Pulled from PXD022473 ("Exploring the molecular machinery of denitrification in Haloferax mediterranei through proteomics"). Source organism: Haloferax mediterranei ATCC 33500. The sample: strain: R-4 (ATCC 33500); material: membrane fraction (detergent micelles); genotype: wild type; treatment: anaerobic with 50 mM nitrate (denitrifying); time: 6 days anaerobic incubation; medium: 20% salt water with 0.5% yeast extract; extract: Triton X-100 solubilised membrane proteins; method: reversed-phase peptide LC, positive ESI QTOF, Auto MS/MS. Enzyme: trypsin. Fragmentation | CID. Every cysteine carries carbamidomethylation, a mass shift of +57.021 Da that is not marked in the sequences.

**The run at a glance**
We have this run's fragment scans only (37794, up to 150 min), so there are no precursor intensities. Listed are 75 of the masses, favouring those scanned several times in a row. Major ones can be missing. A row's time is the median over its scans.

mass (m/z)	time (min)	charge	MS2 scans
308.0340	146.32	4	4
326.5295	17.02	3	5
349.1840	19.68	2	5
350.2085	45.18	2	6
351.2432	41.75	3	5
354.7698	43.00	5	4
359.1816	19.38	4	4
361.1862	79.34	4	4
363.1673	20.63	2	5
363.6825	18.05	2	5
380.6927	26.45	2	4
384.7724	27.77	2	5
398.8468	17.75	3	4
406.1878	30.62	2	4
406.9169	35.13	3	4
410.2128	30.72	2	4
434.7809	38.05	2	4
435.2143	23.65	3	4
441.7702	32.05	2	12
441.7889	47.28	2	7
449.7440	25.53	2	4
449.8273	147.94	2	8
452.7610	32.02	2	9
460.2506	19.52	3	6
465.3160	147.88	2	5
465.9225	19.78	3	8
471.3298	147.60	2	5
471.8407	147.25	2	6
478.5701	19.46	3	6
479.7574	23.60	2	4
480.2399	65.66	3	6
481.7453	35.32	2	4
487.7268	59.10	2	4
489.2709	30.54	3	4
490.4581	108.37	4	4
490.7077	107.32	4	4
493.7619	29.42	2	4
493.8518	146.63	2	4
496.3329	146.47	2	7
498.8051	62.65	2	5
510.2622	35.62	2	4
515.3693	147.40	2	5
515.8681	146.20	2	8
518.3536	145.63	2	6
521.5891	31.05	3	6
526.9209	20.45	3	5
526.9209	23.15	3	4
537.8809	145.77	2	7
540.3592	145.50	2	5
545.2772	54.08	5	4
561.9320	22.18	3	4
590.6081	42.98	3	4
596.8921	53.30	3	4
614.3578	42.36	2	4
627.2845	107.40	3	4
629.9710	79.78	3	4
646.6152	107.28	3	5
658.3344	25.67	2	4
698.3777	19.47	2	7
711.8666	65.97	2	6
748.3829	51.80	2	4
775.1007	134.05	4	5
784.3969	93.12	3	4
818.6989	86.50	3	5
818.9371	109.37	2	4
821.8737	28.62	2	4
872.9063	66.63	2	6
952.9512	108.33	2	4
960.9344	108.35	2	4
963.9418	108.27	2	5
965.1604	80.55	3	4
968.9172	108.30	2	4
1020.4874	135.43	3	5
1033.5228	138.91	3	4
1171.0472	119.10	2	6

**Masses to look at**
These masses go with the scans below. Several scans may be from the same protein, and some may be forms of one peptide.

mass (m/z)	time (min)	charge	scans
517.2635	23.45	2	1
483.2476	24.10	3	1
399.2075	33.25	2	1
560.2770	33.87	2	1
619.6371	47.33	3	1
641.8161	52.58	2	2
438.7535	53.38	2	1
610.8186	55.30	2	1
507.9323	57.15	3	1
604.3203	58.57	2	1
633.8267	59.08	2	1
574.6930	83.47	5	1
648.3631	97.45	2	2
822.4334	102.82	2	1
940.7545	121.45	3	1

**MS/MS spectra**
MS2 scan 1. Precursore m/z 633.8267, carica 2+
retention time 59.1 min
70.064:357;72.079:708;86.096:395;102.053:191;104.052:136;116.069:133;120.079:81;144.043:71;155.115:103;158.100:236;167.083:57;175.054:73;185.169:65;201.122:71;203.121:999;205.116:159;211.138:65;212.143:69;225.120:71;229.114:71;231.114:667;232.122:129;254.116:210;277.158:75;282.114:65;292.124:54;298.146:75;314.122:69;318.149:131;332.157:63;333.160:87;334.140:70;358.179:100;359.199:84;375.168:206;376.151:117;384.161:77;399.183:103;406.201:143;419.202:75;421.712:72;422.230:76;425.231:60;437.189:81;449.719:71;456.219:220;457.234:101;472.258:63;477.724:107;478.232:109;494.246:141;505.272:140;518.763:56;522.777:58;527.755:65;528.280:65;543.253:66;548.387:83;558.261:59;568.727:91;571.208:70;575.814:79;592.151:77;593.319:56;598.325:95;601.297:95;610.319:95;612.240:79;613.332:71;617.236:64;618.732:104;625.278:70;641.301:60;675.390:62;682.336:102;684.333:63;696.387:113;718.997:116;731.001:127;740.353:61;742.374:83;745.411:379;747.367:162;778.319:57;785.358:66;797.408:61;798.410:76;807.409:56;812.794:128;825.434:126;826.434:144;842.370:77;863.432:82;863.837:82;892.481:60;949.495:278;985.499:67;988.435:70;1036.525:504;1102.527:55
Fragment annotation: y7 = 745.41; y8 = 892.48; y9 = 949.50; y10 = 1036.53; y10++ = 518.76; b2 = 231.11; b3 = 318.15; b4 = 375.17; b11-H2O = 1102.53; a2 = 203.12; int. PSVD = 399.18; imm P = 70.06; imm V = 72.08; imm L/I = 86.10; imm M = 104.05; imm F = 120.08
Candidate: MVSGFLSPSVDK
ID confidence: fairly confident
Other possibilities: -
Further peaks fit a co-eluting peptide: VERIDEETVEVYTSVK, charge 3, m/z 632.67; its peaks: b5 = 613.33; y6 = 696.39; b6 = 742.37; y7 = 825.43

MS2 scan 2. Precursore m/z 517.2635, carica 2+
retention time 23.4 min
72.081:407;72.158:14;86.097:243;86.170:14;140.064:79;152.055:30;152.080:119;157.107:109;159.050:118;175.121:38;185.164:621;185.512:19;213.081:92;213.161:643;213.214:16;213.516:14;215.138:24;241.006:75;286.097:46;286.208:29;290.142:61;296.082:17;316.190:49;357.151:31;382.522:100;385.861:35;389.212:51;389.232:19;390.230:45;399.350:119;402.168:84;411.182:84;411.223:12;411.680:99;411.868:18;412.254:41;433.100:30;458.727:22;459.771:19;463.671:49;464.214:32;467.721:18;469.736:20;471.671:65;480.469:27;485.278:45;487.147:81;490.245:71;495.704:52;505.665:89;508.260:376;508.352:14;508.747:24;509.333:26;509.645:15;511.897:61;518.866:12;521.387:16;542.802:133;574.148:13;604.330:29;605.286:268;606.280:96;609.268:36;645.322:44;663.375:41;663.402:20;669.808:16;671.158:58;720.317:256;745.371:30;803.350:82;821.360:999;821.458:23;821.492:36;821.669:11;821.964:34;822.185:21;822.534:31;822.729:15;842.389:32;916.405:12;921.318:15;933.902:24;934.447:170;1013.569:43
Fragment annotation: y1 = 175.12; y2 = 290.14; y3 = 389.21; y5 = 605.29; y6 = 720.32; y7 = 821.36; y7++ = 411.18; y8 = 934.45; y8++ = 467.72; b2 = 213.16; b6 = 645.32; y1-H2O = 157.11; y7-H2O = 803.35; y8-H2O++ = 458.73; b4-H2O = 411.22; a2 = 185.16; a3 = 286.21; precursor-H2O++ = 508.26; precursor-NH3++ = 508.75; int. LT = 215.14; imm V = 72.08; imm L/I = 86.10
Candidate: VLTDSEVDR
ID confidence: confident
Other possibilities: -

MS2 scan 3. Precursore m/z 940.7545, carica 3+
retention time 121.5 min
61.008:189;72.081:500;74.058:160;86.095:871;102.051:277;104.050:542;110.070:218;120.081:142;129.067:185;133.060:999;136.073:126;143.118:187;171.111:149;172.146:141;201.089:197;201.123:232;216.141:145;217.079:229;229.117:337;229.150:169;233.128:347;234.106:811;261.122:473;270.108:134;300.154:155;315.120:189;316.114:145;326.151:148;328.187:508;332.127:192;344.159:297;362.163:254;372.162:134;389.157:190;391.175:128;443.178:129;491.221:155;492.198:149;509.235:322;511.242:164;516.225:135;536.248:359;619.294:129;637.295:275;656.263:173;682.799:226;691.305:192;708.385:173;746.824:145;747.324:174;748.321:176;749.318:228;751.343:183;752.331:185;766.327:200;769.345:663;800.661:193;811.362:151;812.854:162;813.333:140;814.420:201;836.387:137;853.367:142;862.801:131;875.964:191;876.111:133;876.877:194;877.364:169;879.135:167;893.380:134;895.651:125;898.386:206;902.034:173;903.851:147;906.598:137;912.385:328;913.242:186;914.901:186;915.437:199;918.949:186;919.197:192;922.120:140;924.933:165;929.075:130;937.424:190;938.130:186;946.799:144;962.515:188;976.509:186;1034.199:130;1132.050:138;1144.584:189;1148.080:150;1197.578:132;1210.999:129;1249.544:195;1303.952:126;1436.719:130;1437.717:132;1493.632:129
Fragment annotation: nothing assigned
Candidate: no reliable match

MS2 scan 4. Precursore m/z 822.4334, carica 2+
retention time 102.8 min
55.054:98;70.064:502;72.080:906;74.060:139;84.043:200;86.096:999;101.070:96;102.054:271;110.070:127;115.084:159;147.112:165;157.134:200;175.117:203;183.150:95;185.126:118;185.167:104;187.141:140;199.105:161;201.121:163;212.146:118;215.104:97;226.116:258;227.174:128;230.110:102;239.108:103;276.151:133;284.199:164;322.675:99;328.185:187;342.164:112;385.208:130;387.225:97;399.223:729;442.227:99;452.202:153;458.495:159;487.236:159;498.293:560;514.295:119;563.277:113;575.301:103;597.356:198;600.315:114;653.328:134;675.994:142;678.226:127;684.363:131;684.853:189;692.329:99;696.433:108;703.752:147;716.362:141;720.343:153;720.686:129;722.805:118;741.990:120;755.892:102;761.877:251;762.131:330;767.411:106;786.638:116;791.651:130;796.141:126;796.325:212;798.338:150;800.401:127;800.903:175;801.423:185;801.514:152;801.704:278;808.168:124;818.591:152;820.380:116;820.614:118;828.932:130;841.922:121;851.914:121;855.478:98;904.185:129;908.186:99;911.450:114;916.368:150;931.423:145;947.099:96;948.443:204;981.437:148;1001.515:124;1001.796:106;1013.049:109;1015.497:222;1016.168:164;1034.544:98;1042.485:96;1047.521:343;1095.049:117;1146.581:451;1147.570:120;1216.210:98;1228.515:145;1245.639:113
Fragment annotation: y1 = 147.11; y2 = 276.15; y6 = 692.33; y7 = 820.38; y8 = 948.44; y9 = 1047.52; y10 = 1146.58; y11 = 1245.64; b2 = 215.10; b3 = 328.19; b4 = 399.22; b5 = 498.29; b6 = 597.36; b7 = 696.43; y8-NH3 = 931.42; int. IAV = 284.20; int. VQQM = 487.24; imm V = 72.08; imm E-H2O = 84.04; imm L/I = 86.10; imm Q = 101.07; imm E = 102.05
Candidate: VDIAVVVQQMVDAEK
ID confidence: confident
Other possibilities: -

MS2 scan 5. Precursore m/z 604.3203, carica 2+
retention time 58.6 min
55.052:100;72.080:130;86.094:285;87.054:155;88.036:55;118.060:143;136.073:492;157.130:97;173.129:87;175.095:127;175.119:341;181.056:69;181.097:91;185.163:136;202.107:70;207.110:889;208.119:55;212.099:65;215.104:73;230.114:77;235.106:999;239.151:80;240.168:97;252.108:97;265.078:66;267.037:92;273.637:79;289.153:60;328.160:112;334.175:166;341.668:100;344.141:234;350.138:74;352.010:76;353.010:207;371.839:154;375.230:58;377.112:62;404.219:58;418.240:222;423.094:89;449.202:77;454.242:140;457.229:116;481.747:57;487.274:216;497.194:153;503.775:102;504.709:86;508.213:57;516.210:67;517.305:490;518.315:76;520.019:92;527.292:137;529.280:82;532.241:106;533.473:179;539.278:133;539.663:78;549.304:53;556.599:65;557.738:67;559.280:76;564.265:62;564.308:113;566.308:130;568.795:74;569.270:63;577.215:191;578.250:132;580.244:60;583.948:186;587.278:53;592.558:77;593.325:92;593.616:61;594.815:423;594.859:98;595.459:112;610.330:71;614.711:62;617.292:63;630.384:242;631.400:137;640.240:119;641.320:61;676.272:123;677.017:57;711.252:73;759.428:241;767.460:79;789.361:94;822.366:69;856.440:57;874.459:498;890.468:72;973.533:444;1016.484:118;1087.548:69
Fragment annotation: y1 = 175.12; y4 = 418.24; y5 = 517.31; y6 = 630.38; y7 = 759.43; y8 = 874.46; y9 = 973.53; y9++ = 487.27; y10++ = 568.80; b2 = 235.11; b3 = 334.18; b4 = 449.20; b5 = 578.25; y8-H2O = 856.44; a2 = 207.11; int. VDEI = 457.23; imm V = 72.08; imm L/I = 86.09; imm Y = 136.07
Candidate: AYVDEIVSGVR
ID confidence: confident
Other possibilities: -

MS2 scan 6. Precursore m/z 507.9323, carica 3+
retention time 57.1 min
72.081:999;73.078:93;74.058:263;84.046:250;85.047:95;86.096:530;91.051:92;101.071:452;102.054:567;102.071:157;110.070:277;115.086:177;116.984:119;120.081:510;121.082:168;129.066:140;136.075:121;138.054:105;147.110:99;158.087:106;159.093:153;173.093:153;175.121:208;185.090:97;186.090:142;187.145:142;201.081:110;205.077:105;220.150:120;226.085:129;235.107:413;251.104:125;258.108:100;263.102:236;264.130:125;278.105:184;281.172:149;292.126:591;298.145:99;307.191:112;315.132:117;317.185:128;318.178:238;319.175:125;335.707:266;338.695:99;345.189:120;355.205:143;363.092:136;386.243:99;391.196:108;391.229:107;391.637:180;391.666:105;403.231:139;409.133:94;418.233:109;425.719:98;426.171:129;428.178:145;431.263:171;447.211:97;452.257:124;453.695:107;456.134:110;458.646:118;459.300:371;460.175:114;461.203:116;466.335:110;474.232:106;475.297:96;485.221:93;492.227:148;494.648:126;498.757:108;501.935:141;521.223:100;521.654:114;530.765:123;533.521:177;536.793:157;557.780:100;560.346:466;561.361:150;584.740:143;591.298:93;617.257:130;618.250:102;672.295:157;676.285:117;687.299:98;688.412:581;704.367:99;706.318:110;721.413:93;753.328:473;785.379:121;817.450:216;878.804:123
Fragment annotation: y1 = 175.12; y3 = 459.30; y4 = 560.35; y5 = 688.41; y6 = 817.45; b3 = 292.13; b4 = 391.20; y5-H2O++ = 335.71; y9-NH3++ = 557.78; b6-NH3 = 617.26; b7-H2O = 687.30; a3 = 264.13; imm V = 72.08; imm T = 74.06; imm L/I = 86.10; imm Q = 101.07; imm E = 102.05; imm F = 120.08
Candidate: SGFVENAEQTLK(carb)R
ID confidence: fairly confident
Other possibilities: -

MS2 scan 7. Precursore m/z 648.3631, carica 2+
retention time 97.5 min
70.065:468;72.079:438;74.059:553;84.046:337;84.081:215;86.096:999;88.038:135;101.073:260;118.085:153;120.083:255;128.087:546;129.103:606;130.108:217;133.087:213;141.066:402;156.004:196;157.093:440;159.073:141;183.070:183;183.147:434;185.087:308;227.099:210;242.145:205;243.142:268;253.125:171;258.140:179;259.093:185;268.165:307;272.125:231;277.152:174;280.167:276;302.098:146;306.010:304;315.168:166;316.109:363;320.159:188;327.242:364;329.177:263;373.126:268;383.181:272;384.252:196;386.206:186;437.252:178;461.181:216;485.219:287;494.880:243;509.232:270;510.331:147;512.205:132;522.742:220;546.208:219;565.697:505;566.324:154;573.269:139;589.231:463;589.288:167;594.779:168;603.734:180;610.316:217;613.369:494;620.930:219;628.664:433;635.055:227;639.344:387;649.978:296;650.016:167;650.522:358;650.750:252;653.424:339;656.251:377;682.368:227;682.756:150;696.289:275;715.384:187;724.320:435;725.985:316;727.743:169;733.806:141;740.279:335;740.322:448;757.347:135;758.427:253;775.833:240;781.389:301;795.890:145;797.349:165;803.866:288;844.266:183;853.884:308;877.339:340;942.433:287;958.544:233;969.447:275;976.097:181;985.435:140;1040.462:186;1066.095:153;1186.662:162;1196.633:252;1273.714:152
Fragment annotation: nothing assigned
Candidate: unassigned

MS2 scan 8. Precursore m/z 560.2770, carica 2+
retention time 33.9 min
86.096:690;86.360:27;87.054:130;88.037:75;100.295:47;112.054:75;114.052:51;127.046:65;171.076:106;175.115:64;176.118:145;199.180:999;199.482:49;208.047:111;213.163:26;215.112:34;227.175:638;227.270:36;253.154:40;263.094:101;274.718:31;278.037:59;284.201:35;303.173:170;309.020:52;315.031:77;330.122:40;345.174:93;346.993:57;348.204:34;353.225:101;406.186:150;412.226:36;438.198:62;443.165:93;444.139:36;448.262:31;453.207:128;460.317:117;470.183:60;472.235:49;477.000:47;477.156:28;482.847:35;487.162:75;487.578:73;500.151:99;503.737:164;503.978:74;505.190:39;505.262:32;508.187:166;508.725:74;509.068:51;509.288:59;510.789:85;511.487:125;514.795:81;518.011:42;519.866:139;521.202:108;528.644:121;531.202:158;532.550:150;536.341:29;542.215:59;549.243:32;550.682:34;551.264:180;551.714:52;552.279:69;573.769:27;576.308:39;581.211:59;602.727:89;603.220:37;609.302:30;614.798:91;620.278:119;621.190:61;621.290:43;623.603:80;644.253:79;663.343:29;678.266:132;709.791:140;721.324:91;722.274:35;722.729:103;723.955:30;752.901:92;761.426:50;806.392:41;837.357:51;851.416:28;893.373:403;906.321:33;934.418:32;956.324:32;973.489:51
Fragment annotation: y3 = 406.19; y5 = 620.28; y6 = 721.32; y8 = 893.37; y9++ = 503.74; b2 = 227.18; b3 = 284.20; a2 = 199.18; precursor-H2O++ = 551.26; imm L/I = 86.10
Candidate: LIGDTVDACR
ID confidence: confident
Other possibilities: -

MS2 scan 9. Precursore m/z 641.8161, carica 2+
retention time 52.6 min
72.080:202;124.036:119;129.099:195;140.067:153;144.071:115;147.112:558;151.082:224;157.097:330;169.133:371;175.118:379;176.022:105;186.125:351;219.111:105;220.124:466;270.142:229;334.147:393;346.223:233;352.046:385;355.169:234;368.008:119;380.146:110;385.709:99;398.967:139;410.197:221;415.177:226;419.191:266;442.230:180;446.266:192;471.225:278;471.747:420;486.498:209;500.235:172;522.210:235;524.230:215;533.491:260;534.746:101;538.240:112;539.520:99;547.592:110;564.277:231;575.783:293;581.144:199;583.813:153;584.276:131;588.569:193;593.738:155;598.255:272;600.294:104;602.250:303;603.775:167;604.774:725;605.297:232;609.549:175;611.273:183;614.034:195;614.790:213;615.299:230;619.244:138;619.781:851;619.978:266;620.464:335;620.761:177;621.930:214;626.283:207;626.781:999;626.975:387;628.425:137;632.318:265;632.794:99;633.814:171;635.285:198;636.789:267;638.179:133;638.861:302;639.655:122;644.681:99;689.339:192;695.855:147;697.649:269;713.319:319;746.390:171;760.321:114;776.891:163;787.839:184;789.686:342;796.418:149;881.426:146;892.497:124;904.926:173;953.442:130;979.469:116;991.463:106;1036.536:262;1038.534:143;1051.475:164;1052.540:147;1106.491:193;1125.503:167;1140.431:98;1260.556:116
Fragment annotation: y1 = 147.11; y6 = 632.32; y8 = 892.50; y10 = 1036.54; b3 = 334.15; b5 = 538.24; y6-NH3 = 615.30; imm V = 72.08
Candidate: M(ox)VSGFLSPSVDK
ID confidence: fairly confident
Other possibilities: -

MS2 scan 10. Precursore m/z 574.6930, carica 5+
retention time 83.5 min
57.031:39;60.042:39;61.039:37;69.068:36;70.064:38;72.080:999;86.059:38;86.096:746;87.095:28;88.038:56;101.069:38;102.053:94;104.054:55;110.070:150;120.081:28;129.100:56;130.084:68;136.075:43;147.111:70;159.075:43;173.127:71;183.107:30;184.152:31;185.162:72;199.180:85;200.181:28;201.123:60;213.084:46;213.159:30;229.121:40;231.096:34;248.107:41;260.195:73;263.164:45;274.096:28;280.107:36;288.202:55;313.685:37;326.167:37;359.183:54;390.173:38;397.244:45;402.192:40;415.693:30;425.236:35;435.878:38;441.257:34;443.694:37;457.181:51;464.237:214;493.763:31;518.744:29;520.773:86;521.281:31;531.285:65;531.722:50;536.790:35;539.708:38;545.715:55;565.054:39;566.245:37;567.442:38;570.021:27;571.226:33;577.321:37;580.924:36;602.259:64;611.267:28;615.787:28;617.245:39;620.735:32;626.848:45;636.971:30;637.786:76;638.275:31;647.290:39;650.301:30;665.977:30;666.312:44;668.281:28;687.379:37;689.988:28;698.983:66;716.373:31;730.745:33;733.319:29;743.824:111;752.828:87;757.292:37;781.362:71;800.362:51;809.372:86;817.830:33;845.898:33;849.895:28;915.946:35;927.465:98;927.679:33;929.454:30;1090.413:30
Fragment annotation: y1 = 147.11; y2 = 260.20; y6 = 716.37; y8 = 927.47; y8++ = 464.24; y9++ = 520.77; y10++ = 577.32; y11++ = 626.85; b11++ = 611.27; b14++ = 752.83; b15++ = 809.37; y1-H2O = 129.10; y1-NH3 = 130.08; b10-H2O = 1090.41; b10-H2O++ = 545.72; b11-H2O++ = 602.26; b12-H2O++ = 637.79; b12-NH3++ = 638.28; b14-H2O++ = 743.82; b15-H2O++ = 800.36; b16-H2O++ = 849.90; a1 = 102.05; a2 = 231.10; int. LV = 213.16; int. PDLV = 425.24; int. HGFD = 457.18; int. PNHGFD = 668.28; imm P = 70.06; imm V = 72.08; imm L/I = 86.10; imm D = 88.04; imm H = 110.07; imm F = 120.08
Candidate: EEGFHGAQDHLAPDLVIIPNHGFDLK
ID confidence: fairly confident
Other possibilities: -

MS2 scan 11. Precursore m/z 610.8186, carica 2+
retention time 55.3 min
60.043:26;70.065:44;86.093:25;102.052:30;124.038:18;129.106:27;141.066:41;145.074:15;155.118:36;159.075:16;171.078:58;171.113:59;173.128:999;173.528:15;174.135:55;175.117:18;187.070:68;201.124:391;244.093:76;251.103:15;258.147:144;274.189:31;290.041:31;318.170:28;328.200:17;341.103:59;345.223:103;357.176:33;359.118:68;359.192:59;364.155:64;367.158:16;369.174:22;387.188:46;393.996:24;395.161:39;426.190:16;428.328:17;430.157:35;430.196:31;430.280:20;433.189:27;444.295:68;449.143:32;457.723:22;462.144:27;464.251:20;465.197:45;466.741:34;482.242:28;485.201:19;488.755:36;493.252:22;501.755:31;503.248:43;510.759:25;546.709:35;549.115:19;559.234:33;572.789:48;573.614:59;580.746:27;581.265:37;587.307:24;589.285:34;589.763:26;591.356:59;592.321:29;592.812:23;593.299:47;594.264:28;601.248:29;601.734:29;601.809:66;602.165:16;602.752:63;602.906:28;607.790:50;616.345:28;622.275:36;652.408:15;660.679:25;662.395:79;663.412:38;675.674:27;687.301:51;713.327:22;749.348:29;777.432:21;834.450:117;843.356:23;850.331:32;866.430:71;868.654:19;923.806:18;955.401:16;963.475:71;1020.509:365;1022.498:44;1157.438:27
Fragment annotation: y1 = 175.12; y2 = 274.19; y3 = 345.22; y4 = 444.30; y5 = 591.36; y6 = 662.40; y7 = 777.43; y8 = 834.45; y9 = 963.48; y9++ = 482.24; y10 = 1020.51; y10++ = 510.76; b2 = 201.12; b3 = 258.15; b4 = 387.19; b6 = 559.23; y3-NH3 = 328.20; y10-H2O++ = 501.76; b4-H2O = 369.17; b5-H2O = 426.19; a2 = 173.13; a4 = 359.19; precursor-H2O++ = 601.81; int. GE-CO = 159.08; int. IG = 171.11; int. GE = 187.07; int. GEG = 244.09; int. IGEG = 357.18; int. GEGD = 359.12; imm S = 60.04
Candidate: SIGEGDAFVAVR
ID confidence: confident
Other possibilities: -

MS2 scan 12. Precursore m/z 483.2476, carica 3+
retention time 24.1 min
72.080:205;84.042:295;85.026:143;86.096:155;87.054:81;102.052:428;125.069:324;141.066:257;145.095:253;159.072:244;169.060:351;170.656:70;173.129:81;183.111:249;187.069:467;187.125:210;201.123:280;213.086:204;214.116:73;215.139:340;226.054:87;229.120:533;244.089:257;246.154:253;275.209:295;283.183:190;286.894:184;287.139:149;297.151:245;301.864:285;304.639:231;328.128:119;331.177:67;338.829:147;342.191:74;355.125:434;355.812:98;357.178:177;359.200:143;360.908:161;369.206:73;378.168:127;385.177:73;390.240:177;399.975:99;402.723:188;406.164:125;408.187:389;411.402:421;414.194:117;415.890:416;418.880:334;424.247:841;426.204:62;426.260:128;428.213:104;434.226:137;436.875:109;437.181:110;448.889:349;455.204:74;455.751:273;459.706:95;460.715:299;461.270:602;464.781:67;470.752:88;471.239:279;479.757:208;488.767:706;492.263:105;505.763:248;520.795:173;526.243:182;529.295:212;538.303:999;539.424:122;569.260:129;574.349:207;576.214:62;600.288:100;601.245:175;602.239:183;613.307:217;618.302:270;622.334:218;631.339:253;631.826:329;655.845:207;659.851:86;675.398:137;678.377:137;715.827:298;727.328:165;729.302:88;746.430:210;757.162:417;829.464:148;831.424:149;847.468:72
Fragment annotation: y2 = 275.21; y3 = 390.24; y4 = 461.27; y5 = 574.35; y6 = 675.40; y7 = 746.43; y8++ = 424.25; y9++ = 488.77; y10++ = 538.30; y12++ = 631.34; y13++ = 659.85; b2 = 187.07; b3 = 244.09; b6 = 601.25; y8-H2O = 829.46; y9-H2O++ = 479.76; y10-H2O++ = 529.30; y12-H2O++ = 622.33; b2-H2O = 169.06; b4-H2O = 355.13; imm V = 72.08; imm L/I = 86.10
Candidate: EGGEVETATIADKK
ID confidence: confident
Other possibilities: -

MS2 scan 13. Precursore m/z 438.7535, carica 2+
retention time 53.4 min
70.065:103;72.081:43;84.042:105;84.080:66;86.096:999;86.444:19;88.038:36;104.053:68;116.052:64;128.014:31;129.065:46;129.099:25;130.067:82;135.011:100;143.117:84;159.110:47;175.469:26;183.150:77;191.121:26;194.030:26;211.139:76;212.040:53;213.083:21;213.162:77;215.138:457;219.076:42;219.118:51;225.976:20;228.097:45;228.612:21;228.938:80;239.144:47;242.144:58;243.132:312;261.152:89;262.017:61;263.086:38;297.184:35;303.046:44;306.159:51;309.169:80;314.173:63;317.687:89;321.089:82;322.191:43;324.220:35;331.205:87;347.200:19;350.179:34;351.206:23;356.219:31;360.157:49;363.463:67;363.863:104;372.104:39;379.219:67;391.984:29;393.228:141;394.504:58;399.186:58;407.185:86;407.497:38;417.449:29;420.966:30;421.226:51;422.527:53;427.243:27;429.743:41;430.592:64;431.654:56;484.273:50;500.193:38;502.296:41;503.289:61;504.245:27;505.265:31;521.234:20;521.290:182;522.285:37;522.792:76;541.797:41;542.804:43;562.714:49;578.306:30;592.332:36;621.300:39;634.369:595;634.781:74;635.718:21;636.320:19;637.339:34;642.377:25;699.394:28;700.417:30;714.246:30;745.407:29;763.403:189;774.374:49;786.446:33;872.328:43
Fragment annotation: y2 = 322.19; y3 = 393.23; y4 = 521.29; y5 = 634.37; y5++ = 317.69; y6 = 763.40; b2 = 243.13; b3 = 356.22; b4 = 484.27; y5-NH3++ = 309.17; y6-H2O = 745.41; a2 = 215.14; precursor-H2O++ = 429.74; imm L/I = 86.10
Candidate: LELQAFR
ID confidence: fairly confident
Other possibilities: -

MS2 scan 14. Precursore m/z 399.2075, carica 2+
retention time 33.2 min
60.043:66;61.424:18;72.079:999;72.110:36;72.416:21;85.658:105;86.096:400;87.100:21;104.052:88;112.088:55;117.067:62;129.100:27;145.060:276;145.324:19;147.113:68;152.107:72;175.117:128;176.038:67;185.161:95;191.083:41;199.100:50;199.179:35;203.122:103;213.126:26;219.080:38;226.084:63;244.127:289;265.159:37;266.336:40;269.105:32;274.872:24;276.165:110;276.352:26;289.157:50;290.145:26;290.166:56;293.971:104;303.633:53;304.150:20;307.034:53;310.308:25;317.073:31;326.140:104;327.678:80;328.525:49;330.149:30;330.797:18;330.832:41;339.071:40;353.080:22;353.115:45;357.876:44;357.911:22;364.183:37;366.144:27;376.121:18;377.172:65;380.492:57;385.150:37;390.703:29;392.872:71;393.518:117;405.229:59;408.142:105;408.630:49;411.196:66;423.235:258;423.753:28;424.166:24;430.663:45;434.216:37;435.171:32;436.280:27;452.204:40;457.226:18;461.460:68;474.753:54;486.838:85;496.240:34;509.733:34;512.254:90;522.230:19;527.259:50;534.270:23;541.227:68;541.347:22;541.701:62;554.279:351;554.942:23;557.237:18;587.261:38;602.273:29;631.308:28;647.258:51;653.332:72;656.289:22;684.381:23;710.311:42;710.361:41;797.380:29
Fragment annotation: y1 = 175.12; y2 = 276.17; y3 = 423.24; y4 = 554.28; y5 = 653.33; y6 = 710.36; b2 = 145.06; b3 = 244.13; b5 = 522.23; y3-H2O = 405.23; a1 = 60.04; a2 = 117.07; imm V = 72.08; imm M = 104.05
Candidate: SGVMFTR
ID confidence: fairly confident
Other possibilities: -

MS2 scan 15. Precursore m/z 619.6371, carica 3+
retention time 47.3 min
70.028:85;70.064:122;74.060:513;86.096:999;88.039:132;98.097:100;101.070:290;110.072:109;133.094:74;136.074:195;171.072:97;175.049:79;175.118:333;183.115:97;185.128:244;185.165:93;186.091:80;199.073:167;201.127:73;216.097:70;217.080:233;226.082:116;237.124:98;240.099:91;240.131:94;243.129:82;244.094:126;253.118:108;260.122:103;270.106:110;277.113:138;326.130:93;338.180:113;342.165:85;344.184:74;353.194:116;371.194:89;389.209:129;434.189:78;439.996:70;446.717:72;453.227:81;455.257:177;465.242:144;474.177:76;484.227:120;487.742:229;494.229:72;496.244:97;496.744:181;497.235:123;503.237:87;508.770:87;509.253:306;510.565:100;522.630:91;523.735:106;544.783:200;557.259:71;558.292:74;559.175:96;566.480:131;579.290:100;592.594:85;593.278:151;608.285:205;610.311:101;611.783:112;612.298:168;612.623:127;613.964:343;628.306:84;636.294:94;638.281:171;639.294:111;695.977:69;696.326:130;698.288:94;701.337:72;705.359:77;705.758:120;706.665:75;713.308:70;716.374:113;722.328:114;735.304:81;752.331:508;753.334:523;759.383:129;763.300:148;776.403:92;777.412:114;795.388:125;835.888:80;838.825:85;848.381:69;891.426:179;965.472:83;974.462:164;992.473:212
Fragment annotation: y1 = 175.12; y2 = 338.18; y4 = 509.25; y5 = 638.28; y6 = 752.33; b7 = 705.36; b7++ = 353.19; b8 = 776.40; b9 = 891.43; b10 = 992.47; b10++ = 496.74; b12++ = 610.31; y6-NH3 = 735.30; y7-NH3 = 848.38; b7-H2O++ = 344.18; b8-NH3 = 759.38; b10-H2O = 974.46; b10-H2O++ = 487.74; b11-NH3++ = 544.78; precursor-NH3+++ = 613.96; int. PQSLAD = 612.30; imm P = 70.06; imm T = 74.06; imm L/I = 86.10; imm D = 88.04; imm Q = 101.07; imm H = 110.07; imm Y = 136.07
Candidate: AAHPQSLADTLNEGNYR
ID confidence: confident
Other possibilities: -

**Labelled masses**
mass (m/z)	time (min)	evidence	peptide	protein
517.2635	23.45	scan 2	VLTDSEVDR	pps1
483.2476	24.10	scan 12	EGGEVETATIADKK	pps1
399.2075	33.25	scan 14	SGVMFTR	pps1
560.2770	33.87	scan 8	LIGDTVDACR	pps1
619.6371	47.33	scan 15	AAHPQSLADTLNEGNYR	Nucleotide pyrophosphatase (I3R6G6)
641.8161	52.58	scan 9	M(ox)VSGFLSPSVDK	Nucleotide pyrophosphatase (I3R6G6)
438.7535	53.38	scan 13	LELQAFR	pps1
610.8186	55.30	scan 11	SIGEGDAFVAVR	pps1
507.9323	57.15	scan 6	SGFVENAEQTLK(carb)R	Nucleotide pyrophosphatase (I3R6G6)
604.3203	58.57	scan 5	AYVDEIVSGVR	pps1
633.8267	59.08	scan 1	MVSGFLSPSVDK	Nucleotide pyrophosphatase (I3R6G6)
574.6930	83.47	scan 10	EEGFHGAQDHLAPDLVIIPNHGFDLK	Nucleotide pyrophosphatase (I3R6G6)
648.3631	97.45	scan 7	probably an ethoxylated polymer, one of a series 44.026 Da apart in neutral mass	-
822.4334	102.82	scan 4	VDIAVVVQQMVDAEK	pps1
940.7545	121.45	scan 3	unassigned	-

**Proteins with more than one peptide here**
- Scans 1, 6, 9, 10 and 15: 4 peptides of Nucleotide pyrophosphatase (HFX_2137, I3R6G6). These scans cover residues 132-160, 174-186 and 357-382 of its 448 residues.
- Scans 2, 4, 5, 8, 11, 12, 13 and 14: 8 peptides of Phosphoenolpyruvate synthase (pps1, I3R2P5). These scans cover residues 102-113, 171-192, 228-241, 267-275, 515-525, 582-588 and 689-698 of its 755 residues.